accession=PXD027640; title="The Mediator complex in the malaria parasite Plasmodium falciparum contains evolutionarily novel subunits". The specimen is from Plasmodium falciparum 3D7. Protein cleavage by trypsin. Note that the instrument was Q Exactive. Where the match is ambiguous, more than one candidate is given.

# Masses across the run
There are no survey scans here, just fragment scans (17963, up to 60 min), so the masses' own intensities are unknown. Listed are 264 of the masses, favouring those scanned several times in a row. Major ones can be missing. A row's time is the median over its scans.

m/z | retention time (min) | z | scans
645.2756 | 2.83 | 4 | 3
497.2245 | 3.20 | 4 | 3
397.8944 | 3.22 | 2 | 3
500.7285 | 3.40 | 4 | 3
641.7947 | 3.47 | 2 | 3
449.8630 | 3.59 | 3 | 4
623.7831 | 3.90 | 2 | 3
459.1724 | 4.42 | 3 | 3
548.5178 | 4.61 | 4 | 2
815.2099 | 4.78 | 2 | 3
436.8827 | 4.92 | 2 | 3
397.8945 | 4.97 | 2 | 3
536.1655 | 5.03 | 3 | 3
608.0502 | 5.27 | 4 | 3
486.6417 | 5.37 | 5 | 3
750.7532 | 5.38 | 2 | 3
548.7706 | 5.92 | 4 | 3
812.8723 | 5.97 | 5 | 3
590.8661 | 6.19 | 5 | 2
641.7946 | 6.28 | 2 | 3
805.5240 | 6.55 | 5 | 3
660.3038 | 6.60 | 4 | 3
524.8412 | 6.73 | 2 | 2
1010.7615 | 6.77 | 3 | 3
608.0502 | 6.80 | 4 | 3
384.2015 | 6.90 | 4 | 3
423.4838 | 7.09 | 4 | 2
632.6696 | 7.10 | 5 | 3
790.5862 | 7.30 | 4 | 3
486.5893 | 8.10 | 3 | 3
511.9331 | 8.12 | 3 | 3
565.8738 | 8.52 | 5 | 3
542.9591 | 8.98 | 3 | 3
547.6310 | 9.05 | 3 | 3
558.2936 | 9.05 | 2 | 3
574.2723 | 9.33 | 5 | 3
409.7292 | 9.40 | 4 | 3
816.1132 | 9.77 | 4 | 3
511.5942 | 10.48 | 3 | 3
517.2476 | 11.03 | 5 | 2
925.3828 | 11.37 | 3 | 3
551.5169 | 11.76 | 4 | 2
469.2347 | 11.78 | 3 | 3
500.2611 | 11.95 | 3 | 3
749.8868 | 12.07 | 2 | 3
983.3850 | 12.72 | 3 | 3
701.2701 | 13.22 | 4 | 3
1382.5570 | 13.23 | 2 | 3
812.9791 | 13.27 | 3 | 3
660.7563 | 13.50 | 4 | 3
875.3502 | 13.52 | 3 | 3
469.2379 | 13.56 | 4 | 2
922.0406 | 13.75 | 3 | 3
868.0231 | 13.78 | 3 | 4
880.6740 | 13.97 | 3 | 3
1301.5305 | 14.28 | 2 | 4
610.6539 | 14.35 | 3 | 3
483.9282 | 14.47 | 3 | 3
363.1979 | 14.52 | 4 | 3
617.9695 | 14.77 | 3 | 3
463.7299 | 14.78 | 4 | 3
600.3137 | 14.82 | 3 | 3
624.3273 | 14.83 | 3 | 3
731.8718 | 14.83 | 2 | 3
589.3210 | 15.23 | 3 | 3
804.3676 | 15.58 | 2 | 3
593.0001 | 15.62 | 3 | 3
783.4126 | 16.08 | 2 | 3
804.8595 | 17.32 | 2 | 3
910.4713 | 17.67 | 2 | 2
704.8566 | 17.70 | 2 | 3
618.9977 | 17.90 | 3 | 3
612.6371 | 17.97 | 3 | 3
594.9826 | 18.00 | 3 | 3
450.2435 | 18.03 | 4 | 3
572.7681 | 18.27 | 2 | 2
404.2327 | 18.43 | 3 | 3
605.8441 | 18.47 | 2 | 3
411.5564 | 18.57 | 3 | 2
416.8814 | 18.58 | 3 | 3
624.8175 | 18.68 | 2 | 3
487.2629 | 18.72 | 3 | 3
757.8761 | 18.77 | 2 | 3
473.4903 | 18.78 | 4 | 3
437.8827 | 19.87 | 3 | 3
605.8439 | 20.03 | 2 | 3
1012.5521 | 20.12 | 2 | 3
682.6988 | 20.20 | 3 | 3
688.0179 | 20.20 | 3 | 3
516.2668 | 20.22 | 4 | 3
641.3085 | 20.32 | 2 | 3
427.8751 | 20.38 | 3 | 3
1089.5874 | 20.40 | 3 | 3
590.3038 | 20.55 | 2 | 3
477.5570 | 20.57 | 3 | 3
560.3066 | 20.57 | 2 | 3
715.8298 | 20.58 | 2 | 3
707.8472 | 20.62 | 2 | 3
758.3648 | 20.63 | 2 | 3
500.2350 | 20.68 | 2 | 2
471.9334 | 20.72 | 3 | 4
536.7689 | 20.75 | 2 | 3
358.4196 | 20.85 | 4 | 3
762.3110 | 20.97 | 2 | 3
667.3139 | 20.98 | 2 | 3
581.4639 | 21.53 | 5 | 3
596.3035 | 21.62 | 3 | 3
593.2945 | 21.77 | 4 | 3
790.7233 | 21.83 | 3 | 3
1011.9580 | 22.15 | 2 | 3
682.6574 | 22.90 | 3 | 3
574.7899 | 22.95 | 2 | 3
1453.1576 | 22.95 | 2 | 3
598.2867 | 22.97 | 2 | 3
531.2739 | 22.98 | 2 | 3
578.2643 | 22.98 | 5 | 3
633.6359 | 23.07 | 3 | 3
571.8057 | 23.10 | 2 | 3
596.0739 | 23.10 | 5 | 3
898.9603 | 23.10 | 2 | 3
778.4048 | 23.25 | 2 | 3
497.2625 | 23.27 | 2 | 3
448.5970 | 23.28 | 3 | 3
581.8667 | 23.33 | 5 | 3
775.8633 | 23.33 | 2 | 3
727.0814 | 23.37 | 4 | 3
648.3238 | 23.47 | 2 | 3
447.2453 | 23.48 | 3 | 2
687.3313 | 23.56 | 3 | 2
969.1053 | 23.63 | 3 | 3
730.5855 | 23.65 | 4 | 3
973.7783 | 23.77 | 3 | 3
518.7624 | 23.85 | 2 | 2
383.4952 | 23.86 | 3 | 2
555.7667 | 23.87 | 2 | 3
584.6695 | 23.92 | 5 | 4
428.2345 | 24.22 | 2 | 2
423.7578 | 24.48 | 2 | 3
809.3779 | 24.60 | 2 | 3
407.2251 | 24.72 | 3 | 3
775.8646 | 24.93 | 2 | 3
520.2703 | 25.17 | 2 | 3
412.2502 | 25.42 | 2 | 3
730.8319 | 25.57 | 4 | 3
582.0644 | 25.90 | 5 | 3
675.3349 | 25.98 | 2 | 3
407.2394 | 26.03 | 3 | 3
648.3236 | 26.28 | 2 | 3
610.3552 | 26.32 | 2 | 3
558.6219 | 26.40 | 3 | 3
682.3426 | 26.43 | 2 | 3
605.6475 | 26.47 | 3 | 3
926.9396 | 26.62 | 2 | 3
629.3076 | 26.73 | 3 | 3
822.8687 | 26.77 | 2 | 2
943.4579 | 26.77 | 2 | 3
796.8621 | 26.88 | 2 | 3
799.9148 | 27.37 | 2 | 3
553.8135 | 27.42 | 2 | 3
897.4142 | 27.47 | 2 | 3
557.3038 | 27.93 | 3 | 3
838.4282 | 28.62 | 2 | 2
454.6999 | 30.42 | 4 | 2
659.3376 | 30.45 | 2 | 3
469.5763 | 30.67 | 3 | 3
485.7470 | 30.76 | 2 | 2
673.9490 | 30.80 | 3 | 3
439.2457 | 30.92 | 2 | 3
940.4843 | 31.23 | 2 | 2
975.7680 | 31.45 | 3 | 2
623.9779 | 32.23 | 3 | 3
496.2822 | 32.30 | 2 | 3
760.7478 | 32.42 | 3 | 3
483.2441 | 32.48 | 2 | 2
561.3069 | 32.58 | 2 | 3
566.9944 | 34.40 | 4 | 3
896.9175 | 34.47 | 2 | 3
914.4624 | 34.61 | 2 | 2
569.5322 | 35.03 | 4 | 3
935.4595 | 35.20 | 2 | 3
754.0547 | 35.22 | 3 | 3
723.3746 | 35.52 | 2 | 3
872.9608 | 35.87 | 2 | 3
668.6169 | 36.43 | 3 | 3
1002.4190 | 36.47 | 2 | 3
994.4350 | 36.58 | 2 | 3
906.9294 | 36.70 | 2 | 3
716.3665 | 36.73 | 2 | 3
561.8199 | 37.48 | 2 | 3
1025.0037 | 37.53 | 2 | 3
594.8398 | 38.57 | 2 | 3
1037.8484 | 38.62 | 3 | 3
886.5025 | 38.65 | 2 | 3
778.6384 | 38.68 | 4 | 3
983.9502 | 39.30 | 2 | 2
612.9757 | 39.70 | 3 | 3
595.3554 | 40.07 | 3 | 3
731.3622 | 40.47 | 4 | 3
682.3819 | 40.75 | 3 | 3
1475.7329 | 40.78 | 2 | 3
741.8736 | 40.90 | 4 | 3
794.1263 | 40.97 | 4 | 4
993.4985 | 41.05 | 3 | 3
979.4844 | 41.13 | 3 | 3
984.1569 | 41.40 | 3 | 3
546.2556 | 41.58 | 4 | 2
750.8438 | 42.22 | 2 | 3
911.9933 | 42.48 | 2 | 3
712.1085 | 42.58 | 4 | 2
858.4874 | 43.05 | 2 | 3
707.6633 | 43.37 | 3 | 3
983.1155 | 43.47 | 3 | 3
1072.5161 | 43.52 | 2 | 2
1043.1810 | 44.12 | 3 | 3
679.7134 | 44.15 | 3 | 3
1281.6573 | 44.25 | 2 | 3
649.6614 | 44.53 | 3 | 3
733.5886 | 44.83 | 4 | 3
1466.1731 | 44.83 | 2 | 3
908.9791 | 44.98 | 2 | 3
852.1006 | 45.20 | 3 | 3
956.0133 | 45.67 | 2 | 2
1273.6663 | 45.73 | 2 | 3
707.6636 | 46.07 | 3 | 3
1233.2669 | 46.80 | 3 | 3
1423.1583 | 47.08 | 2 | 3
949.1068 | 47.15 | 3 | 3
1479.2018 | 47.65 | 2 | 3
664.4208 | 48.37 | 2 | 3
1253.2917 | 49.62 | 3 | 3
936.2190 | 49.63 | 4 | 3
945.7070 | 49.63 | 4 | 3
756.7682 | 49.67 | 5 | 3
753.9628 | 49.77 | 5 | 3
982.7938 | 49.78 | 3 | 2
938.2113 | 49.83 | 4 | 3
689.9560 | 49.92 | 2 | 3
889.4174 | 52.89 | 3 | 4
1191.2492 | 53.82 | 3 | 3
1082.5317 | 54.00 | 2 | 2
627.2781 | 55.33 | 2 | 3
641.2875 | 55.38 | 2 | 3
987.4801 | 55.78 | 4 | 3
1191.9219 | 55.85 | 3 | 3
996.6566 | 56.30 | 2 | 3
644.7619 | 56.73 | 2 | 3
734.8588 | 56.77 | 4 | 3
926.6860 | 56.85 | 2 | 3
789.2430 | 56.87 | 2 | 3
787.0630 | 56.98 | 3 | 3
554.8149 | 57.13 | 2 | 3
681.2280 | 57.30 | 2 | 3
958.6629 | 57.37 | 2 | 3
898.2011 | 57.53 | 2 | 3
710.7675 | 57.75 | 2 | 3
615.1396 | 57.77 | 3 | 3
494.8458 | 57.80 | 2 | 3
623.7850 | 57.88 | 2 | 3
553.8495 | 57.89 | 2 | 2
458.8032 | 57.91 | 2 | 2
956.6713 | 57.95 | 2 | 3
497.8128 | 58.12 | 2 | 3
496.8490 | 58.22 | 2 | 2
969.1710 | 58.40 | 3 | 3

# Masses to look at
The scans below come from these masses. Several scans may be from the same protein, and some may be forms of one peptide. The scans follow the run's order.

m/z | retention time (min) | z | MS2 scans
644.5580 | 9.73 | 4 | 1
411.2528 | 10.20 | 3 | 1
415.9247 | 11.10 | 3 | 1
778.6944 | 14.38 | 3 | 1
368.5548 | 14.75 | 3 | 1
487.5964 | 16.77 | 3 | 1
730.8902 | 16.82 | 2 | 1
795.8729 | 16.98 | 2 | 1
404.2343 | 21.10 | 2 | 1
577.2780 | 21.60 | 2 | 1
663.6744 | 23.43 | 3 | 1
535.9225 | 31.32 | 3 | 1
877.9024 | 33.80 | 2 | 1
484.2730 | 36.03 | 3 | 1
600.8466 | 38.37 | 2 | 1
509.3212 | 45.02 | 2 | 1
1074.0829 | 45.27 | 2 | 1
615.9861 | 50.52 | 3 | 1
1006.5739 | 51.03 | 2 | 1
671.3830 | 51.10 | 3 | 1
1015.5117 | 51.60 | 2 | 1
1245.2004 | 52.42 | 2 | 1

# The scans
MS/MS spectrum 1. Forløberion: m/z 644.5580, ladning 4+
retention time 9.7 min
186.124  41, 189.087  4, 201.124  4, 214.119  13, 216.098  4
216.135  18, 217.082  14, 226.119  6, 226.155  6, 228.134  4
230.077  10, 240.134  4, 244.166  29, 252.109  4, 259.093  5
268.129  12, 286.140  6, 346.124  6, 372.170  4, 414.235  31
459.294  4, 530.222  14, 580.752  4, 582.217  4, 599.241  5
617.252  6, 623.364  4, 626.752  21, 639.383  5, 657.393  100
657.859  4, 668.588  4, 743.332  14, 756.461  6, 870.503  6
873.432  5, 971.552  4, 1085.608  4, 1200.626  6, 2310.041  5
Likeliest peptide: NVKDGNDSSSEELDNTNVPTSKPK (good)
Peak identities: 186.124 is a2, 189.087 is int(TS), 214.119 is b2, 216.098 is int(NT), 216.135 is int(SK), 217.082 is int(SE), 226.155 is y2-H2O, 230.077 is int(ND), 244.166 is y2, 259.093 is int(EE), 268.129 is int(PTS-H2O), 286.140 is int(PTS), 346.124 is int(SEE), 372.170 is b7 2+, 414.235 is int(PTSK), 459.294 is y4, 639.383 is y6-H2O, 657.393 is y6, 743.332 is b7, 756.461 is y7, 870.503 is y8, 873.432 is y16 2+, 971.552 is y9, 1200.626 is y11

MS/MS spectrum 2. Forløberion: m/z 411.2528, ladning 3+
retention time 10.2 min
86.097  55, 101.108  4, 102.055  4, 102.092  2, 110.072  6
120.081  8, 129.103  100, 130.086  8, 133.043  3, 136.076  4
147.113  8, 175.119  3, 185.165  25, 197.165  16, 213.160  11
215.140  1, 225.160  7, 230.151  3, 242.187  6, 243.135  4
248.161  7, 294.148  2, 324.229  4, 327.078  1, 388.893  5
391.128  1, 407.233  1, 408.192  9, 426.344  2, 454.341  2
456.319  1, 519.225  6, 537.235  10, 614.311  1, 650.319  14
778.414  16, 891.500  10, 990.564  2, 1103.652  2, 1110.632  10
Likeliest peptide: KIVLKLEC[Carbamidomethyl]TK (firm)
Peak identities: 86.097 is immonium L/I, 101.108 is a1, 102.055 is immonium E, 129.103 is y1-H2O, 130.086 is y1-NH3, 133.043 is immonium C(cam), 147.113 is y1, 185.165 is int(IV-CO), 213.160 is int(IV), 215.140 is int(LE-CO), 225.160 is b2-NH3, 230.151 is y2-H2O, 242.187 is b2, 243.135 is int(LE), 248.161 is y2, 324.229 is b3-NH3, 391.128 is int(EC[Carbamidomethyl]T), 408.192 is y3, 426.344 is a4, 454.341 is b4, 519.225 is y4-H2O, 537.235 is y4, 650.319 is y5, 778.414 is y6, 891.500 is y7, 990.564 is y8, 1103.652 is y9

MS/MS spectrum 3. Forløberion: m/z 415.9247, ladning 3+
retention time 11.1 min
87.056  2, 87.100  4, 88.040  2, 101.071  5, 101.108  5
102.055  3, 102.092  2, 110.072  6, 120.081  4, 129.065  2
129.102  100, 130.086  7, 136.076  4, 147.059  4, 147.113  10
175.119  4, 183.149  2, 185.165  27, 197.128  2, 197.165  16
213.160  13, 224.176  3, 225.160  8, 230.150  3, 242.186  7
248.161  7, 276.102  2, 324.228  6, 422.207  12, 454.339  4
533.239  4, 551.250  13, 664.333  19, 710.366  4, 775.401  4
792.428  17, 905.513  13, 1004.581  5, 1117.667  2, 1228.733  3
Relative to scan 2, the neutral mass is about 14.02 Da heavier. The peaks in common include that scan's b2, b4, y1 and y2. Moved by the same mass: scan 2's y3 to 422.207, y4 to 551.250, y5 to 664.333, y6 to 792.428, y7 to 905.513.
Likeliest peptide: KIVLKLEC[Propionamide]TK (good)
Peak identities: 101.108 is a1, 102.055 is immonium E, 129.102 is y1-H2O, 130.086 is y1-NH3, 147.113 is y1, 185.165 is int(IV-CO), 213.160 is int(IV), 224.176 is b2-H2O, 225.160 is b2-NH3, 230.150 is y2-H2O, 242.186 is b2, 248.161 is y2, 276.102 is int(C[Propionamide]T), 324.228 is b3-NH3, 422.207 is y3, 454.339 is b4, 533.239 is y4-H2O, 551.250 is y4, 664.333 is y5, 775.401 is y6-NH3, 792.428 is y6, 905.513 is y7, 1004.581 is y8, 1117.667 is y9

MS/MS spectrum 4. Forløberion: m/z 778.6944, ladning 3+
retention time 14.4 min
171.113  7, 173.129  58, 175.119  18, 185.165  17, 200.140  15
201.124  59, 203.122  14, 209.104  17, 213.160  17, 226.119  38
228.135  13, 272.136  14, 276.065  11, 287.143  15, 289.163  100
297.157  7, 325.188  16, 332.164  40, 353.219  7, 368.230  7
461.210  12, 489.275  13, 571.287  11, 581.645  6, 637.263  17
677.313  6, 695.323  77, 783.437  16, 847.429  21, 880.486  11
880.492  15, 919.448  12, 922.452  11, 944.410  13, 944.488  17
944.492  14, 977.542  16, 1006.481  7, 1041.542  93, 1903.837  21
Likeliest peptide: SIMVPTSSNNNNLNDDDKNNK (tentative)
Peak identities: 173.129 is a2, 201.124 is b2, 332.164 is b3, 944.410 is y8-H2O, 1903.837 is y17

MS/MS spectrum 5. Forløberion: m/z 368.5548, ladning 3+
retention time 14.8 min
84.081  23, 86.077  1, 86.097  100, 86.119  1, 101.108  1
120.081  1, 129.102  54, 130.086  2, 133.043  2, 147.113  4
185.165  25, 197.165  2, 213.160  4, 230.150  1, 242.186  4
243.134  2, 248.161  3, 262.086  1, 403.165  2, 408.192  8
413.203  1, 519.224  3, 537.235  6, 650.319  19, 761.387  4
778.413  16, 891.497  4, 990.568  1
Compared with scan 2, this peptide measures about 128.09 Da lighter. Recurring here: that scan's y1, y2, y3, y4, y5, y6, y7 and y8.
Likeliest peptide: IVLKLEC[Carbamidomethyl]TK (firm)
Peak identities: 84.081 is immonium K-NH3, 86.097 is immonium L/I, 101.108 is immonium K, 129.102 is y1-H2O, 130.086 is y1-NH3, 133.043 is immonium C(cam), 147.113 is y1, 185.165 is a2, 213.160 is b2, 230.150 is y2-H2O, 242.186 is int(LK), 243.134 is int(LE), 248.161 is y2, 262.086 is int(C[Carbamidomethyl]T), 403.165 is int(LEC[Carbamidomethyl]), 408.192 is y3, 519.224 is y4-H2O, 537.235 is y4, 650.319 is y5, 761.387 is y6-NH3, 778.413 is y6, 891.497 is y7, 990.568 is y8

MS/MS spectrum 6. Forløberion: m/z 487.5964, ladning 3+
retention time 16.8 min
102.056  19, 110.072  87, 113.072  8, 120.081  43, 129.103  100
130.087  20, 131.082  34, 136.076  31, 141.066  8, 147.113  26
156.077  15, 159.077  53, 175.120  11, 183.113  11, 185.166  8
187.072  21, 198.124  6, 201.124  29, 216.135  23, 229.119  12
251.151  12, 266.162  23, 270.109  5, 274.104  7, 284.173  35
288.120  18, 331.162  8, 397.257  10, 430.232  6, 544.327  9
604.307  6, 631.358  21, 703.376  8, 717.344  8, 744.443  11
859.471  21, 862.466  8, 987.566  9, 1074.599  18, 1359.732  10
Likeliest peptide: TGEVSKDISFLHK (firm)
Peak identities: 102.056 is immonium E, 110.072 is immonium H, 120.081 is immonium F, 129.103 is y1-H2O, 130.087 is y1-NH3, 131.082 is a2, 141.066 is b2-H2O, 147.113 is y1, 159.077 is b2, 183.113 is int(IS-H2O), 187.072 is int(GE), 198.124 is int(SK-H2O), 201.124 is int(IS), 216.135 is int(SK), 229.119 is int(EV), 251.151 is int(LH), 266.162 is y2-H2O, 270.109 is b3-H2O, 284.173 is y2, 288.120 is b3, 331.162 is int(SKD), 397.257 is y3, 430.232 is int(VSKD), 544.327 is y4, 631.358 is y5, 717.344 is b7, 744.443 is y6, 859.471 is y7, 987.566 is y8, 1074.599 is y9, 1359.732 is y12

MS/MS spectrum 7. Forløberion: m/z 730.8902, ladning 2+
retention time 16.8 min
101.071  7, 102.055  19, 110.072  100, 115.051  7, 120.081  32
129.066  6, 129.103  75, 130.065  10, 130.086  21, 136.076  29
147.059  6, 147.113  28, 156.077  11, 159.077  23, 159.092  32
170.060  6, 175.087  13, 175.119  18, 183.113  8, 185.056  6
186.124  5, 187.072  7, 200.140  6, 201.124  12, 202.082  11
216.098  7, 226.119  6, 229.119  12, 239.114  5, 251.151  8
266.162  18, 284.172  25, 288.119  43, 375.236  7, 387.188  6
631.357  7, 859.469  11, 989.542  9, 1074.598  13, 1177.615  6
Same neutral mass as scan 6, at another charge and at about the same time. The peaks in common include that scan's b2, b3, y1, y2, y5, y7 and y9.
Likeliest peptide: TGEVSKDISFLHK (firm)
Peak identities: 102.055 is immonium E, 110.072 is immonium H, 120.081 is immonium F, 129.103 is y1-H2O, 130.086 is y1-NH3, 147.113 is y1, 159.077 is b2, 183.113 is int(IS-H2O), 187.072 is int(GE), 201.124 is int(IS), 229.119 is int(EV), 251.151 is int(LH), 266.162 is y2-H2O, 284.172 is y2, 288.119 is b3, 387.188 is b4, 631.357 is y5, 859.469 is y7, 1074.598 is y9, 1177.615 is b11

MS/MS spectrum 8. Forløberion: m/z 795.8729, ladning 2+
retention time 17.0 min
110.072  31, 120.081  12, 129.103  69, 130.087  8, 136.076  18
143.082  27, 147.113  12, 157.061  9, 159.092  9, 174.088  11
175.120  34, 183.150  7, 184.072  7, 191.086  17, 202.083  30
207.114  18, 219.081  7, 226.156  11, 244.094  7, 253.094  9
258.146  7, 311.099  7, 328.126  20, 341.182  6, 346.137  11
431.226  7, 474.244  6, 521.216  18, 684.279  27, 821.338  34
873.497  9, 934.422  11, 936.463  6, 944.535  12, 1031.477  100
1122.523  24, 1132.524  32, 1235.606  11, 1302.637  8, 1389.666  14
Likeliest peptide: NSSGLTPLHYAC[Carbamidomethyl]DR (firm)
Peak identities: 110.072 is immonium H, 136.076 is immonium Y, 174.088 is a2, 175.120 is y1, 184.072 is b2-H2O, 202.083 is b2, 258.146 is int(SGL), 328.126 is b4-H2O, 346.137 is b4, 521.216 is y4, 684.279 is y5, 821.338 is y6, 934.422 is y7, 1031.477 is y8, 1132.524 is y9, 1302.637 is y11, 1389.666 is y12

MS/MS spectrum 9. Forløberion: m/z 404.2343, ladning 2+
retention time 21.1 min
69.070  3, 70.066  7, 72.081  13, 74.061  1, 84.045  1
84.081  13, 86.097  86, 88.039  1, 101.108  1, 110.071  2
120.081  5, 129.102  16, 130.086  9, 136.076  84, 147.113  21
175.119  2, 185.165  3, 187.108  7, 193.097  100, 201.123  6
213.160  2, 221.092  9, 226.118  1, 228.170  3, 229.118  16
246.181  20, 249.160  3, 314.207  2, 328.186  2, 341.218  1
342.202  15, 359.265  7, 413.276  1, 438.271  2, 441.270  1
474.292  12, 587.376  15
Likeliest peptide: GYIDIVK (firm)
Peak identities: 72.081 is immonium V, 84.081 is immonium K-NH3, 86.097 is immonium L/I, 88.039 is immonium D, 101.108 is immonium K, 129.102 is y1-H2O, 130.086 is y1-NH3, 136.076 is immonium Y, 147.113 is y1, 185.165 is int(IV-CO), 193.097 is a2, 201.123 is int(ID-CO), 213.160 is int(IV), 221.092 is b2, 228.170 is y2-H2O, 229.118 is int(ID), 246.181 is y2, 328.186 is int(DIV), 342.202 is int(IDI), 359.265 is y3, 441.270 is int(IDIV), 474.292 is y4, 587.376 is y5

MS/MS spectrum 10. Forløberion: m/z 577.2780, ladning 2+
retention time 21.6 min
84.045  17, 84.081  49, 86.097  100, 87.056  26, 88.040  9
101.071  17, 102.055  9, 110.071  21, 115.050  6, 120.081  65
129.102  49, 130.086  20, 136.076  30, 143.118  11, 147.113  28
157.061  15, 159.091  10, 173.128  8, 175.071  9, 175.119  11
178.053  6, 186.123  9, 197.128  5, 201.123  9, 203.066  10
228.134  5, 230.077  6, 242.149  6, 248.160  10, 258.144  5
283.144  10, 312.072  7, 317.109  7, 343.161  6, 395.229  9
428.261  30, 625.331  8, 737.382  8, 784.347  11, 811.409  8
Likeliest peptide: SDNVNDIFTK via the M+1 peak (good)
Peak identities: 84.081 is immonium K-NH3, 86.097 is immonium L/I, 87.056 is immonium N, 88.040 is immonium D, 120.081 is immonium F, 129.102 is y1-H2O, 130.086 is y1-NH3, 147.113 is y1, 175.071 is a2, 203.066 is b2, 248.160 is y2, 317.109 is b3, 343.161 is int(NDI), 395.229 is y3, 737.382 is y6

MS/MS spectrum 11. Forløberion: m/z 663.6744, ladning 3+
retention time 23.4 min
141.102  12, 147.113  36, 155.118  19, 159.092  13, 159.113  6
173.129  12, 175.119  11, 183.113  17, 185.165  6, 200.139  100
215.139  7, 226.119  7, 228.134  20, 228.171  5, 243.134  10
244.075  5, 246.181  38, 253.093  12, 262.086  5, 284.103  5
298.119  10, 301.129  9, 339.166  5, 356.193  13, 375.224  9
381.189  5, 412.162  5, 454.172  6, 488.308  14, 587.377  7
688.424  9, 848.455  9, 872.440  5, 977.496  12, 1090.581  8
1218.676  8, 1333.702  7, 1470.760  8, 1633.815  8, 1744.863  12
Likeliest peptide: NIQYHDKLEC[Carbamidomethyl]TVLEVK (firm)
Peak identities: 147.113 is y1, 200.139 is a2, 215.139 is int(LE-CO), 228.134 is b2, 228.171 is y2-H2O, 243.134 is int(LE), 244.075 is int(C[Carbamidomethyl]T-H2O), 246.181 is y2, 253.093 is int(HD), 262.086 is int(C[Carbamidomethyl]T), 301.129 is int(YH), 339.166 is b3-NH3, 356.193 is b3, 375.224 is y3, 381.189 is int(HDK), 488.308 is y4, 587.377 is y5, 688.424 is y6, 848.455 is y7, 872.440 is y14-H2O 2+, 977.496 is y8, 1090.581 is y9, 1218.676 is y10, 1333.702 is y11, 1470.760 is y12, 1633.815 is y13, 1744.863 is y14-NH3

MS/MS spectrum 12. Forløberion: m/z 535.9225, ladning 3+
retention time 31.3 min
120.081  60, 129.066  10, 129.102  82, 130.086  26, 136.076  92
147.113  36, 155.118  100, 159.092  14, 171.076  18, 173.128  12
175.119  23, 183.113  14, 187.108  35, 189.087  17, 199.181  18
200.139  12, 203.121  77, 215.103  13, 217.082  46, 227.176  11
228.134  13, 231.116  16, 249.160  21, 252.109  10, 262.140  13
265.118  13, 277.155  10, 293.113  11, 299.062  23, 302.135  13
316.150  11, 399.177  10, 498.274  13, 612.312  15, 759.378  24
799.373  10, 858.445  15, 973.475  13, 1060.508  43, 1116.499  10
Likeliest peptide: VMTDVSDVFNHVDK (firm)
Peak identities: 120.081 is immonium F, 129.102 is y1-H2O, 130.086 is y1-NH3, 147.113 is y1, 203.121 is a2, 231.116 is b2, 262.140 is y2, 302.135 is int(DVS), 316.150 is int(TDV), 399.177 is int(FNH), 612.312 is y5, 759.378 is y6, 858.445 is y7, 973.475 is y8, 1060.508 is y9

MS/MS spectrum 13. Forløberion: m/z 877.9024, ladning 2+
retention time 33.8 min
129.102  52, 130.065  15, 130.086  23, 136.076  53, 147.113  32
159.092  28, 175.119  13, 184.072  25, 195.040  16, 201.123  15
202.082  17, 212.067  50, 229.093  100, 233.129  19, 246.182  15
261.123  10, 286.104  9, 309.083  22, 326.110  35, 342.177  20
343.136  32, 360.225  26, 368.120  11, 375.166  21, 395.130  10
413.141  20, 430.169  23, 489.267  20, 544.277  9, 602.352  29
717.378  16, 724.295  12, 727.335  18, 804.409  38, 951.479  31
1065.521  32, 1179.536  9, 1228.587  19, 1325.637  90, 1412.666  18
Likeliest peptide: NNNSPYNFSDLENVK (firm)
Peak identities: 129.102 is y1-H2O, 130.086 is y1-NH3, 136.076 is immonium Y, 147.113 is y1, 184.072 is int(NS-H2O), 202.082 is int(NS), 212.067 is b2-NH3, 229.093 is b2, 233.129 is int(PY-CO), 246.182 is y2, 261.123 is int(PY), 326.110 is b3-NH3, 343.136 is b3, 360.225 is y3, 375.166 is int(PYN), 413.141 is b4-NH3, 430.169 is b4, 489.267 is y4, 602.352 is y5, 717.378 is y6, 724.295 is int(PYNFSD), 804.409 is y7, 951.479 is y8, 1065.521 is y9, 1228.587 is y10, 1325.637 is y11, 1412.666 is y12

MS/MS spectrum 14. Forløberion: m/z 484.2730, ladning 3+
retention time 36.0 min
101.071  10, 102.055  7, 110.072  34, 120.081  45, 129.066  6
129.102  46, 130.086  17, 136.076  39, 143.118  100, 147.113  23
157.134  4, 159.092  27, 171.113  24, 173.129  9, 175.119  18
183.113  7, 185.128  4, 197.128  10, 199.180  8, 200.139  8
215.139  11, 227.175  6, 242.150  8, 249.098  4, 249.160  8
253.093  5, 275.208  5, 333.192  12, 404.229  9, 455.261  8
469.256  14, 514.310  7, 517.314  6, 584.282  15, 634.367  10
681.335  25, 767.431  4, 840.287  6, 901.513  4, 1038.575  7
Likeliest peptide: GIIEHDGVLLAWK (firm)
Peak identities: 102.055 is immonium E, 110.072 is immonium H, 129.102 is y1-H2O, 130.086 is y1-NH3, 143.118 is a2, 147.113 is y1, 157.134 is int(LA-CO), 159.092 is immonium W, 171.113 is b2, 185.128 is int(LA), 199.180 is int(II-CO), 227.175 is int(II), 253.093 is int(HD), 333.192 is y2, 404.229 is y3, 517.314 is y4, 901.513 is y8, 1038.575 is y9

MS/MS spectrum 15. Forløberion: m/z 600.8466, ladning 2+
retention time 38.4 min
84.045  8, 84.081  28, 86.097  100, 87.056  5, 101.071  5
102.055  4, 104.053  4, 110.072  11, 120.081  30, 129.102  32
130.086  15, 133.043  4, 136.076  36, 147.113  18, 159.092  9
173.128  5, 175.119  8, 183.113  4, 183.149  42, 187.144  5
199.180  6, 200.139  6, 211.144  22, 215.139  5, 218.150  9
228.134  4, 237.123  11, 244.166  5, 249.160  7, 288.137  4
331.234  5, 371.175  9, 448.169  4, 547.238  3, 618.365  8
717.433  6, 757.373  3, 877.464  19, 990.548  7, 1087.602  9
Likeliest peptide: IPIC[Carbamidomethyl]VGMVLAK (firm)
Peak identities: 84.081 is immonium K-NH3, 86.097 is immonium L/I, 104.053 is immonium M, 129.102 is y1-H2O, 130.086 is y1-NH3, 133.043 is immonium C(cam), 147.113 is y1, 183.149 is a2, 200.139 is y2-H2O, 211.144 is b2, 218.150 is y2, 288.137 is int(VGM), 331.234 is y3, 371.175 is int(PIC[Carbamidomethyl]), 448.169 is int(C[Carbamidomethyl]VGM), 618.365 is y6, 717.433 is y7, 877.464 is y8, 990.548 is y9, 1087.602 is y10

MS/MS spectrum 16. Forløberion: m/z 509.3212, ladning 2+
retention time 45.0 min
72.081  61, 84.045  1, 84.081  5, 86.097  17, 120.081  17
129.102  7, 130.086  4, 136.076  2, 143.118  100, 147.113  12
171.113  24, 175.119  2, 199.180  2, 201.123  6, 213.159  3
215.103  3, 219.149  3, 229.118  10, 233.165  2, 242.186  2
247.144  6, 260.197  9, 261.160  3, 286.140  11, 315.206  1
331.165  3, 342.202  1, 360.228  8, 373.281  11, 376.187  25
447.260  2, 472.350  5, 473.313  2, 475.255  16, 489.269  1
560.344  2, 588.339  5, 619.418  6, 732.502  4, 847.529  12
Likeliest peptide: AVDLFVLLK (firm)
Peak identities: 72.081 is immonium V, 84.081 is immonium K-NH3, 86.097 is immonium L/I, 120.081 is immonium F, 129.102 is y1-H2O, 130.086 is y1-NH3, 143.118 is a2, 147.113 is y1, 171.113 is b2, 201.123 is int(DL-CO), 213.159 is int(VL), 215.103 is int(VD), 219.149 is int(FV-CO), 229.118 is int(DL), 233.165 is int(LF-CO), 242.186 is y2-H2O, 247.144 is int(FV), 260.197 is y2, 261.160 is int(LF), 286.140 is b3, 360.228 is int(LFV), 373.281 is y3, 376.187 is int(DLF), 472.350 is y4, 473.313 is int(LFVL), 475.255 is int(VDLF), 619.418 is y5, 732.502 is y6, 847.529 is y7

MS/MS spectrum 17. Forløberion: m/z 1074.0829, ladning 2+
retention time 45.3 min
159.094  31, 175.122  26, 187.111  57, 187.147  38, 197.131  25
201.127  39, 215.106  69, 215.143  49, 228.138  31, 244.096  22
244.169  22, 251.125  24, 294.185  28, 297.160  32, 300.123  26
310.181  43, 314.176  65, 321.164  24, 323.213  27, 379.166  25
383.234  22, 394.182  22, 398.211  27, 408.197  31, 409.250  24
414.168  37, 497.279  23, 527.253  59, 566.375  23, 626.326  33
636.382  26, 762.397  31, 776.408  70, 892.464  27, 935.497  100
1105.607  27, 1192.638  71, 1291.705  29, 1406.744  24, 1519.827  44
Likeliest peptide: ITLNSVLDVSGLPSDNIVYK (firm)
Peak identities: 187.147 is a2, 197.131 is b2-H2O, 215.143 is b2, 300.123 is int(PSD), 310.181 is y2, 409.250 is y3, 414.168 is int(PSDN), 527.253 is int(PSDNI), 626.326 is int(PSDNIV), 636.382 is y5, 935.497 is y8, 1105.607 is y10, 1192.638 is y11, 1291.705 is y12, 1406.744 is y13, 1519.827 is y14

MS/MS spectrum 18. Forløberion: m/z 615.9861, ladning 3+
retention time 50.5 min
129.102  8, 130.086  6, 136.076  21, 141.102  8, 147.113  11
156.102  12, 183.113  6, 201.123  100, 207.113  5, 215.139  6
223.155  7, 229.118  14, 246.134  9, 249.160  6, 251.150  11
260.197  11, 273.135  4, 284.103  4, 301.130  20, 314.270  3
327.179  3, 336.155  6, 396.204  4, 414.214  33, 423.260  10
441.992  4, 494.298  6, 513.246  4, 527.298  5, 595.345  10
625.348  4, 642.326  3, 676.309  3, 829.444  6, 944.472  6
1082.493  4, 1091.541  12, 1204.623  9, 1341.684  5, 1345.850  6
Likeliest peptide: DIIYHLFDSFTAYLK (firm)
Peak identities: 129.102 is y1-H2O, 130.086 is y1-NH3, 136.076 is immonium Y, 147.113 is y1, 201.123 is a2, 223.155 is int(HL-CO), 229.118 is b2, 251.150 is int(HL), 260.197 is y2, 273.135 is int(YH-CO), 301.130 is int(YH), 336.155 is int(SFT), 414.214 is int(IYH), 423.260 is y3, 494.298 is y4, 513.246 is int(HLFD), 527.298 is int(IIYH), 595.345 is y5, 642.326 is b5, 829.444 is y7, 944.472 is y8, 1091.541 is y9, 1204.623 is y10, 1341.684 is y11

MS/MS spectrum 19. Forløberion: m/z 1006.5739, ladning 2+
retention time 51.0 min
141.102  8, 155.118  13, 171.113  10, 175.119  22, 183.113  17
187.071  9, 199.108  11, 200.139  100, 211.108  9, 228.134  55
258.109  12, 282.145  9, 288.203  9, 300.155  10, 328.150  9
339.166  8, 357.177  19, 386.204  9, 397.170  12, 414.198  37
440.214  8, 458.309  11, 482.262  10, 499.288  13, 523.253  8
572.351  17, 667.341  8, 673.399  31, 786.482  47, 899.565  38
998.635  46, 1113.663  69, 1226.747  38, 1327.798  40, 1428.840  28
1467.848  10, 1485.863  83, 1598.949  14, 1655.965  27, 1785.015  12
Likeliest peptide: NIEGLGTTIDVILTNGILR (firm)
Peak identities: 171.113 is int(GL), 175.119 is y1, 187.071 is int(EG), 200.139 is a2, 211.108 is b2-NH3, 228.134 is b2, 282.145 is int(IEG-H2O), 288.203 is y2, 300.155 is int(IEG), 339.166 is b3-H2O, 357.177 is b3, 386.204 is a4, 397.170 is b4-NH3, 414.198 is b4, 458.309 is y4, 572.351 is y5, 667.341 is b7-H2O, 673.399 is y6, 786.482 is y7, 899.565 is y8, 998.635 is y9, 1113.663 is y10, 1226.747 is y11, 1327.798 is y12, 1428.840 is y13, 1467.848 is y14-H2O, 1485.863 is y14, 1598.949 is y15, 1655.965 is y16, 1785.015 is y17

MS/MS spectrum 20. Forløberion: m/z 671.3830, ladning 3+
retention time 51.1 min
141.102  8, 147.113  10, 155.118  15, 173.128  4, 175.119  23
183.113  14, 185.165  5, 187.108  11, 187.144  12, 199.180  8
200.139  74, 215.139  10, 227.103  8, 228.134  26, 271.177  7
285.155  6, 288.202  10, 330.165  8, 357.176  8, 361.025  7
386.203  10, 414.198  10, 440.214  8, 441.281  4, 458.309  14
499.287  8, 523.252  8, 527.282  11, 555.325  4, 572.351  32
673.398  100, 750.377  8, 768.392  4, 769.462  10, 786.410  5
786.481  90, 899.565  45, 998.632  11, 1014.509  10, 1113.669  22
The same neutral mass as scan 19, at another charge and at about the same time. Shared peaks include that scan's y2, y4, y5, y6, y7, y8, y9 and y10.
Likeliest peptide: NIEGLGTTIDVILTNGILR (firm)
Peak identities: 175.119 is y1, 187.144 is int(TI-CO), 200.139 is a2, 215.139 is int(TI), 228.134 is b2, 271.177 is y2-NH3, 285.155 is int(NGI), 288.202 is y2, 330.165 is int(TID), 357.176 is b3, 386.203 is a4, 414.198 is b4, 441.281 is y4-NH3, 458.309 is y4, 499.287 is a5, 527.282 is b5, 555.325 is y5-NH3, 572.351 is y5, 673.398 is y6, 768.392 is b8-H2O, 769.462 is y7-NH3, 786.481 is y7, 899.565 is y8, 998.632 is y9, 1014.509 is b10, 1113.669 is y10

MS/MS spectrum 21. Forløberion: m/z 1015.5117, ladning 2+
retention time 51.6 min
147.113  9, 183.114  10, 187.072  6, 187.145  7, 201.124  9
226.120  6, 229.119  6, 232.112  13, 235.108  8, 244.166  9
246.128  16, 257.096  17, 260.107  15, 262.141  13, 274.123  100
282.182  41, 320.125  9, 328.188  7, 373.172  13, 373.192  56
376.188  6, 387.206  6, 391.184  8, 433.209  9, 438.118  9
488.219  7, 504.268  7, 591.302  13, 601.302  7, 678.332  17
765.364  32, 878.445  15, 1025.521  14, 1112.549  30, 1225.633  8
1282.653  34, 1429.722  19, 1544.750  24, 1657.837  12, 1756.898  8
Likeliest peptide: LC[Carbamidomethyl]VIDFGLSFLSSSIEDK (firm)
Peak identities: 147.113 is y1, 183.114 is int(LS-H2O), 201.124 is int(LS), 229.119 is int(ID), 232.112 is int(C[Carbamidomethyl]V-CO), 235.108 is int(SF), 246.128 is a2, 260.107 is int(C[Carbamidomethyl]V), 262.141 is y2, 274.123 is b2, 320.125 is int(DFG), 328.188 is int(VID), 373.172 is y3-H2O, 373.192 is b3, 376.188 is int(IDF), 391.184 is y3, 433.209 is int(IDFG), 488.219 is int(C[Carbamidomethyl]VID), 504.268 is y4, 591.302 is y5, 601.302 is b5, 678.332 is y6, 765.364 is y7, 878.445 is y8, 1025.521 is y9, 1112.549 is y10, 1225.633 is y11, 1282.653 is y12, 1429.722 is y13, 1544.750 is y14, 1657.837 is y15, 1756.898 is y16

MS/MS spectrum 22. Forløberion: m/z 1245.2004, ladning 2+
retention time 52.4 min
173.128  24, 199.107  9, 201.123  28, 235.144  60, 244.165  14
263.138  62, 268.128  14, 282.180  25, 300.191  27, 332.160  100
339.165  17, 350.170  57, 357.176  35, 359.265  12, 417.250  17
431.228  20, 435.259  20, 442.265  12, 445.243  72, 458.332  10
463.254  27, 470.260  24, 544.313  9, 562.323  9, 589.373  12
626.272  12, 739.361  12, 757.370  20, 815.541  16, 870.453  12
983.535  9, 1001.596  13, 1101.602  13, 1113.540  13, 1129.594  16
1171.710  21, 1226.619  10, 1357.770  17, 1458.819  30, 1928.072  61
Likeliest peptide: YVSIVPTSAITGEGIADLIMVLVK (firm)
Peak identities: 173.128 is int(SI-CO), 199.107 is int(PT), 201.123 is int(SI), 235.144 is a2, 263.138 is b2, 282.180 is int(VSI-H2O), 300.191 is int(VSI), 332.160 is b3-H2O, 350.170 is b3, 357.176 is int(PTSA), 359.265 is y3, 435.259 is a4, 445.243 is b4-H2O, 458.332 is y4, 463.254 is b4, 470.260 is int(PTSAI), 544.313 is b5-H2O, 562.323 is b5, 589.373 is y5, 815.541 is y7, 1001.596 is y9, 1171.710 is y11, 1357.770 is y13, 1458.819 is y14, 1928.072 is y19

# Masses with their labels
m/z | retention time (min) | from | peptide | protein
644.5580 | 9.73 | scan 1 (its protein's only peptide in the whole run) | NVKDGNDSSSEELDNTNVPTSKPK | Plasmodium RESA N-terminal domain-containing protein (Q8IBE9) (rests on one peptide)
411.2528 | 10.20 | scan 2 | KIVLKLEC[Carbamidomethyl]TK | RPL44
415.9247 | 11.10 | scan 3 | KIVLKLEC[Propionamide]TK | RPL44
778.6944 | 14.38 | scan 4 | SIMVPTSSNNNNLNDDDKNNK (uncertain) | Eukaryotic translation initiation factor 5B (C6KSR8), if the peptide is right
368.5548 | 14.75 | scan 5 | IVLKLEC[Carbamidomethyl]TK | RPL44
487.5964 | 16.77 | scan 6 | TGEVSKDISFLHK | 60S ribosomal protein L27 (Q8IKM5)
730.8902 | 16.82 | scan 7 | TGEVSKDISFLHK | 60S ribosomal protein L27 (Q8IKM5)
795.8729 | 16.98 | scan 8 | NSSGLTPLHYAC[Carbamidomethyl]DR | Acyl-CoA-binding protein, putative (Q8IIH7)
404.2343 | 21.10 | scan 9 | GYIDIVK | Acyl-CoA-binding protein, putative (Q8IIH7)
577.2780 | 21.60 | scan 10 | SDNVNDIFTK via the M+1 peak | non-specific serine/threonine protein kinase (Q8IC06)
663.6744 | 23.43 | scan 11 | NIQYHDKLEC[Carbamidomethyl]TVLEVK | Eukaryotic translation initiation factor 5B (C6KSR8)
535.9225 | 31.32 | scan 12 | VMTDVSDVFNHVDK | Eukaryotic translation initiation factor 5B (C6KSR8)
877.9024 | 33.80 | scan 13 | NNNSPYNFSDLENVK | non-specific serine/threonine protein kinase (Q8IC06)
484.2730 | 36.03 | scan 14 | GIIEHDGVLLAWK | Coatomer subunit delta (Q8II16)
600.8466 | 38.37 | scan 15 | IPIC[Carbamidomethyl]VGMVLAK | non-specific serine/threonine protein kinase (Q8IC06)
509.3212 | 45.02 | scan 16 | AVDLFVLLK | non-specific serine/threonine protein kinase (Q8IC06)
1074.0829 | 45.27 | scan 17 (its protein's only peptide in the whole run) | ITLNSVLDVSGLPSDNIVYK | Replication factor C subunit 2, putative (O96260) (rests on one peptide)
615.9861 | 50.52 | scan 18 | DIIYHLFDSFTAYLK | Eukaryotic translation initiation factor 5B (C6KSR8)
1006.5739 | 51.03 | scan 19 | NIEGLGTTIDVILTNGILR | Eukaryotic translation initiation factor 5B (C6KSR8)
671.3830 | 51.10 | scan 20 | NIEGLGTTIDVILTNGILR | Eukaryotic translation initiation factor 5B (C6KSR8)
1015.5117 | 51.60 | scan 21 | LC[Carbamidomethyl]VIDFGLSFLSSSIEDK | non-specific serine/threonine protein kinase (Q8IC06)
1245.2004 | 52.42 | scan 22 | YVSIVPTSAITGEGIADLIMVLVK | Eukaryotic translation initiation factor 5B (C6KSR8)

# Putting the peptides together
- Scans 2, 3 and 5: 2 peptides of Large ribosomal subunit protein eL42 (RPL44, O97231). These scans cover residues 66-75 of its 104 residues.
- Scans 8 and 9: 2 peptides of Acyl-CoA-binding protein, putative (PF3D7_1119000, Q8IIH7). These scans cover residues 292-312 of its 371 residues.
- Scans 10, 13, 15, 16 and 21: 5 peptides of non-specific serine/threonine protein kinase (PF3D7_0708300, Q8IC06). These scans cover residues 97-107, 140-181 and 205-214 of its 229 residues.
- Scans 11, 12, 18, 19, 20 and 22: 5 peptides of Eukaryotic translation initiation factor 5B (PF3D7_0607000, C6KSR8). These scans cover residues 577-600, 609-643, 723-736 and 821-835 of its 977 residues. Scan 4 may belong here too.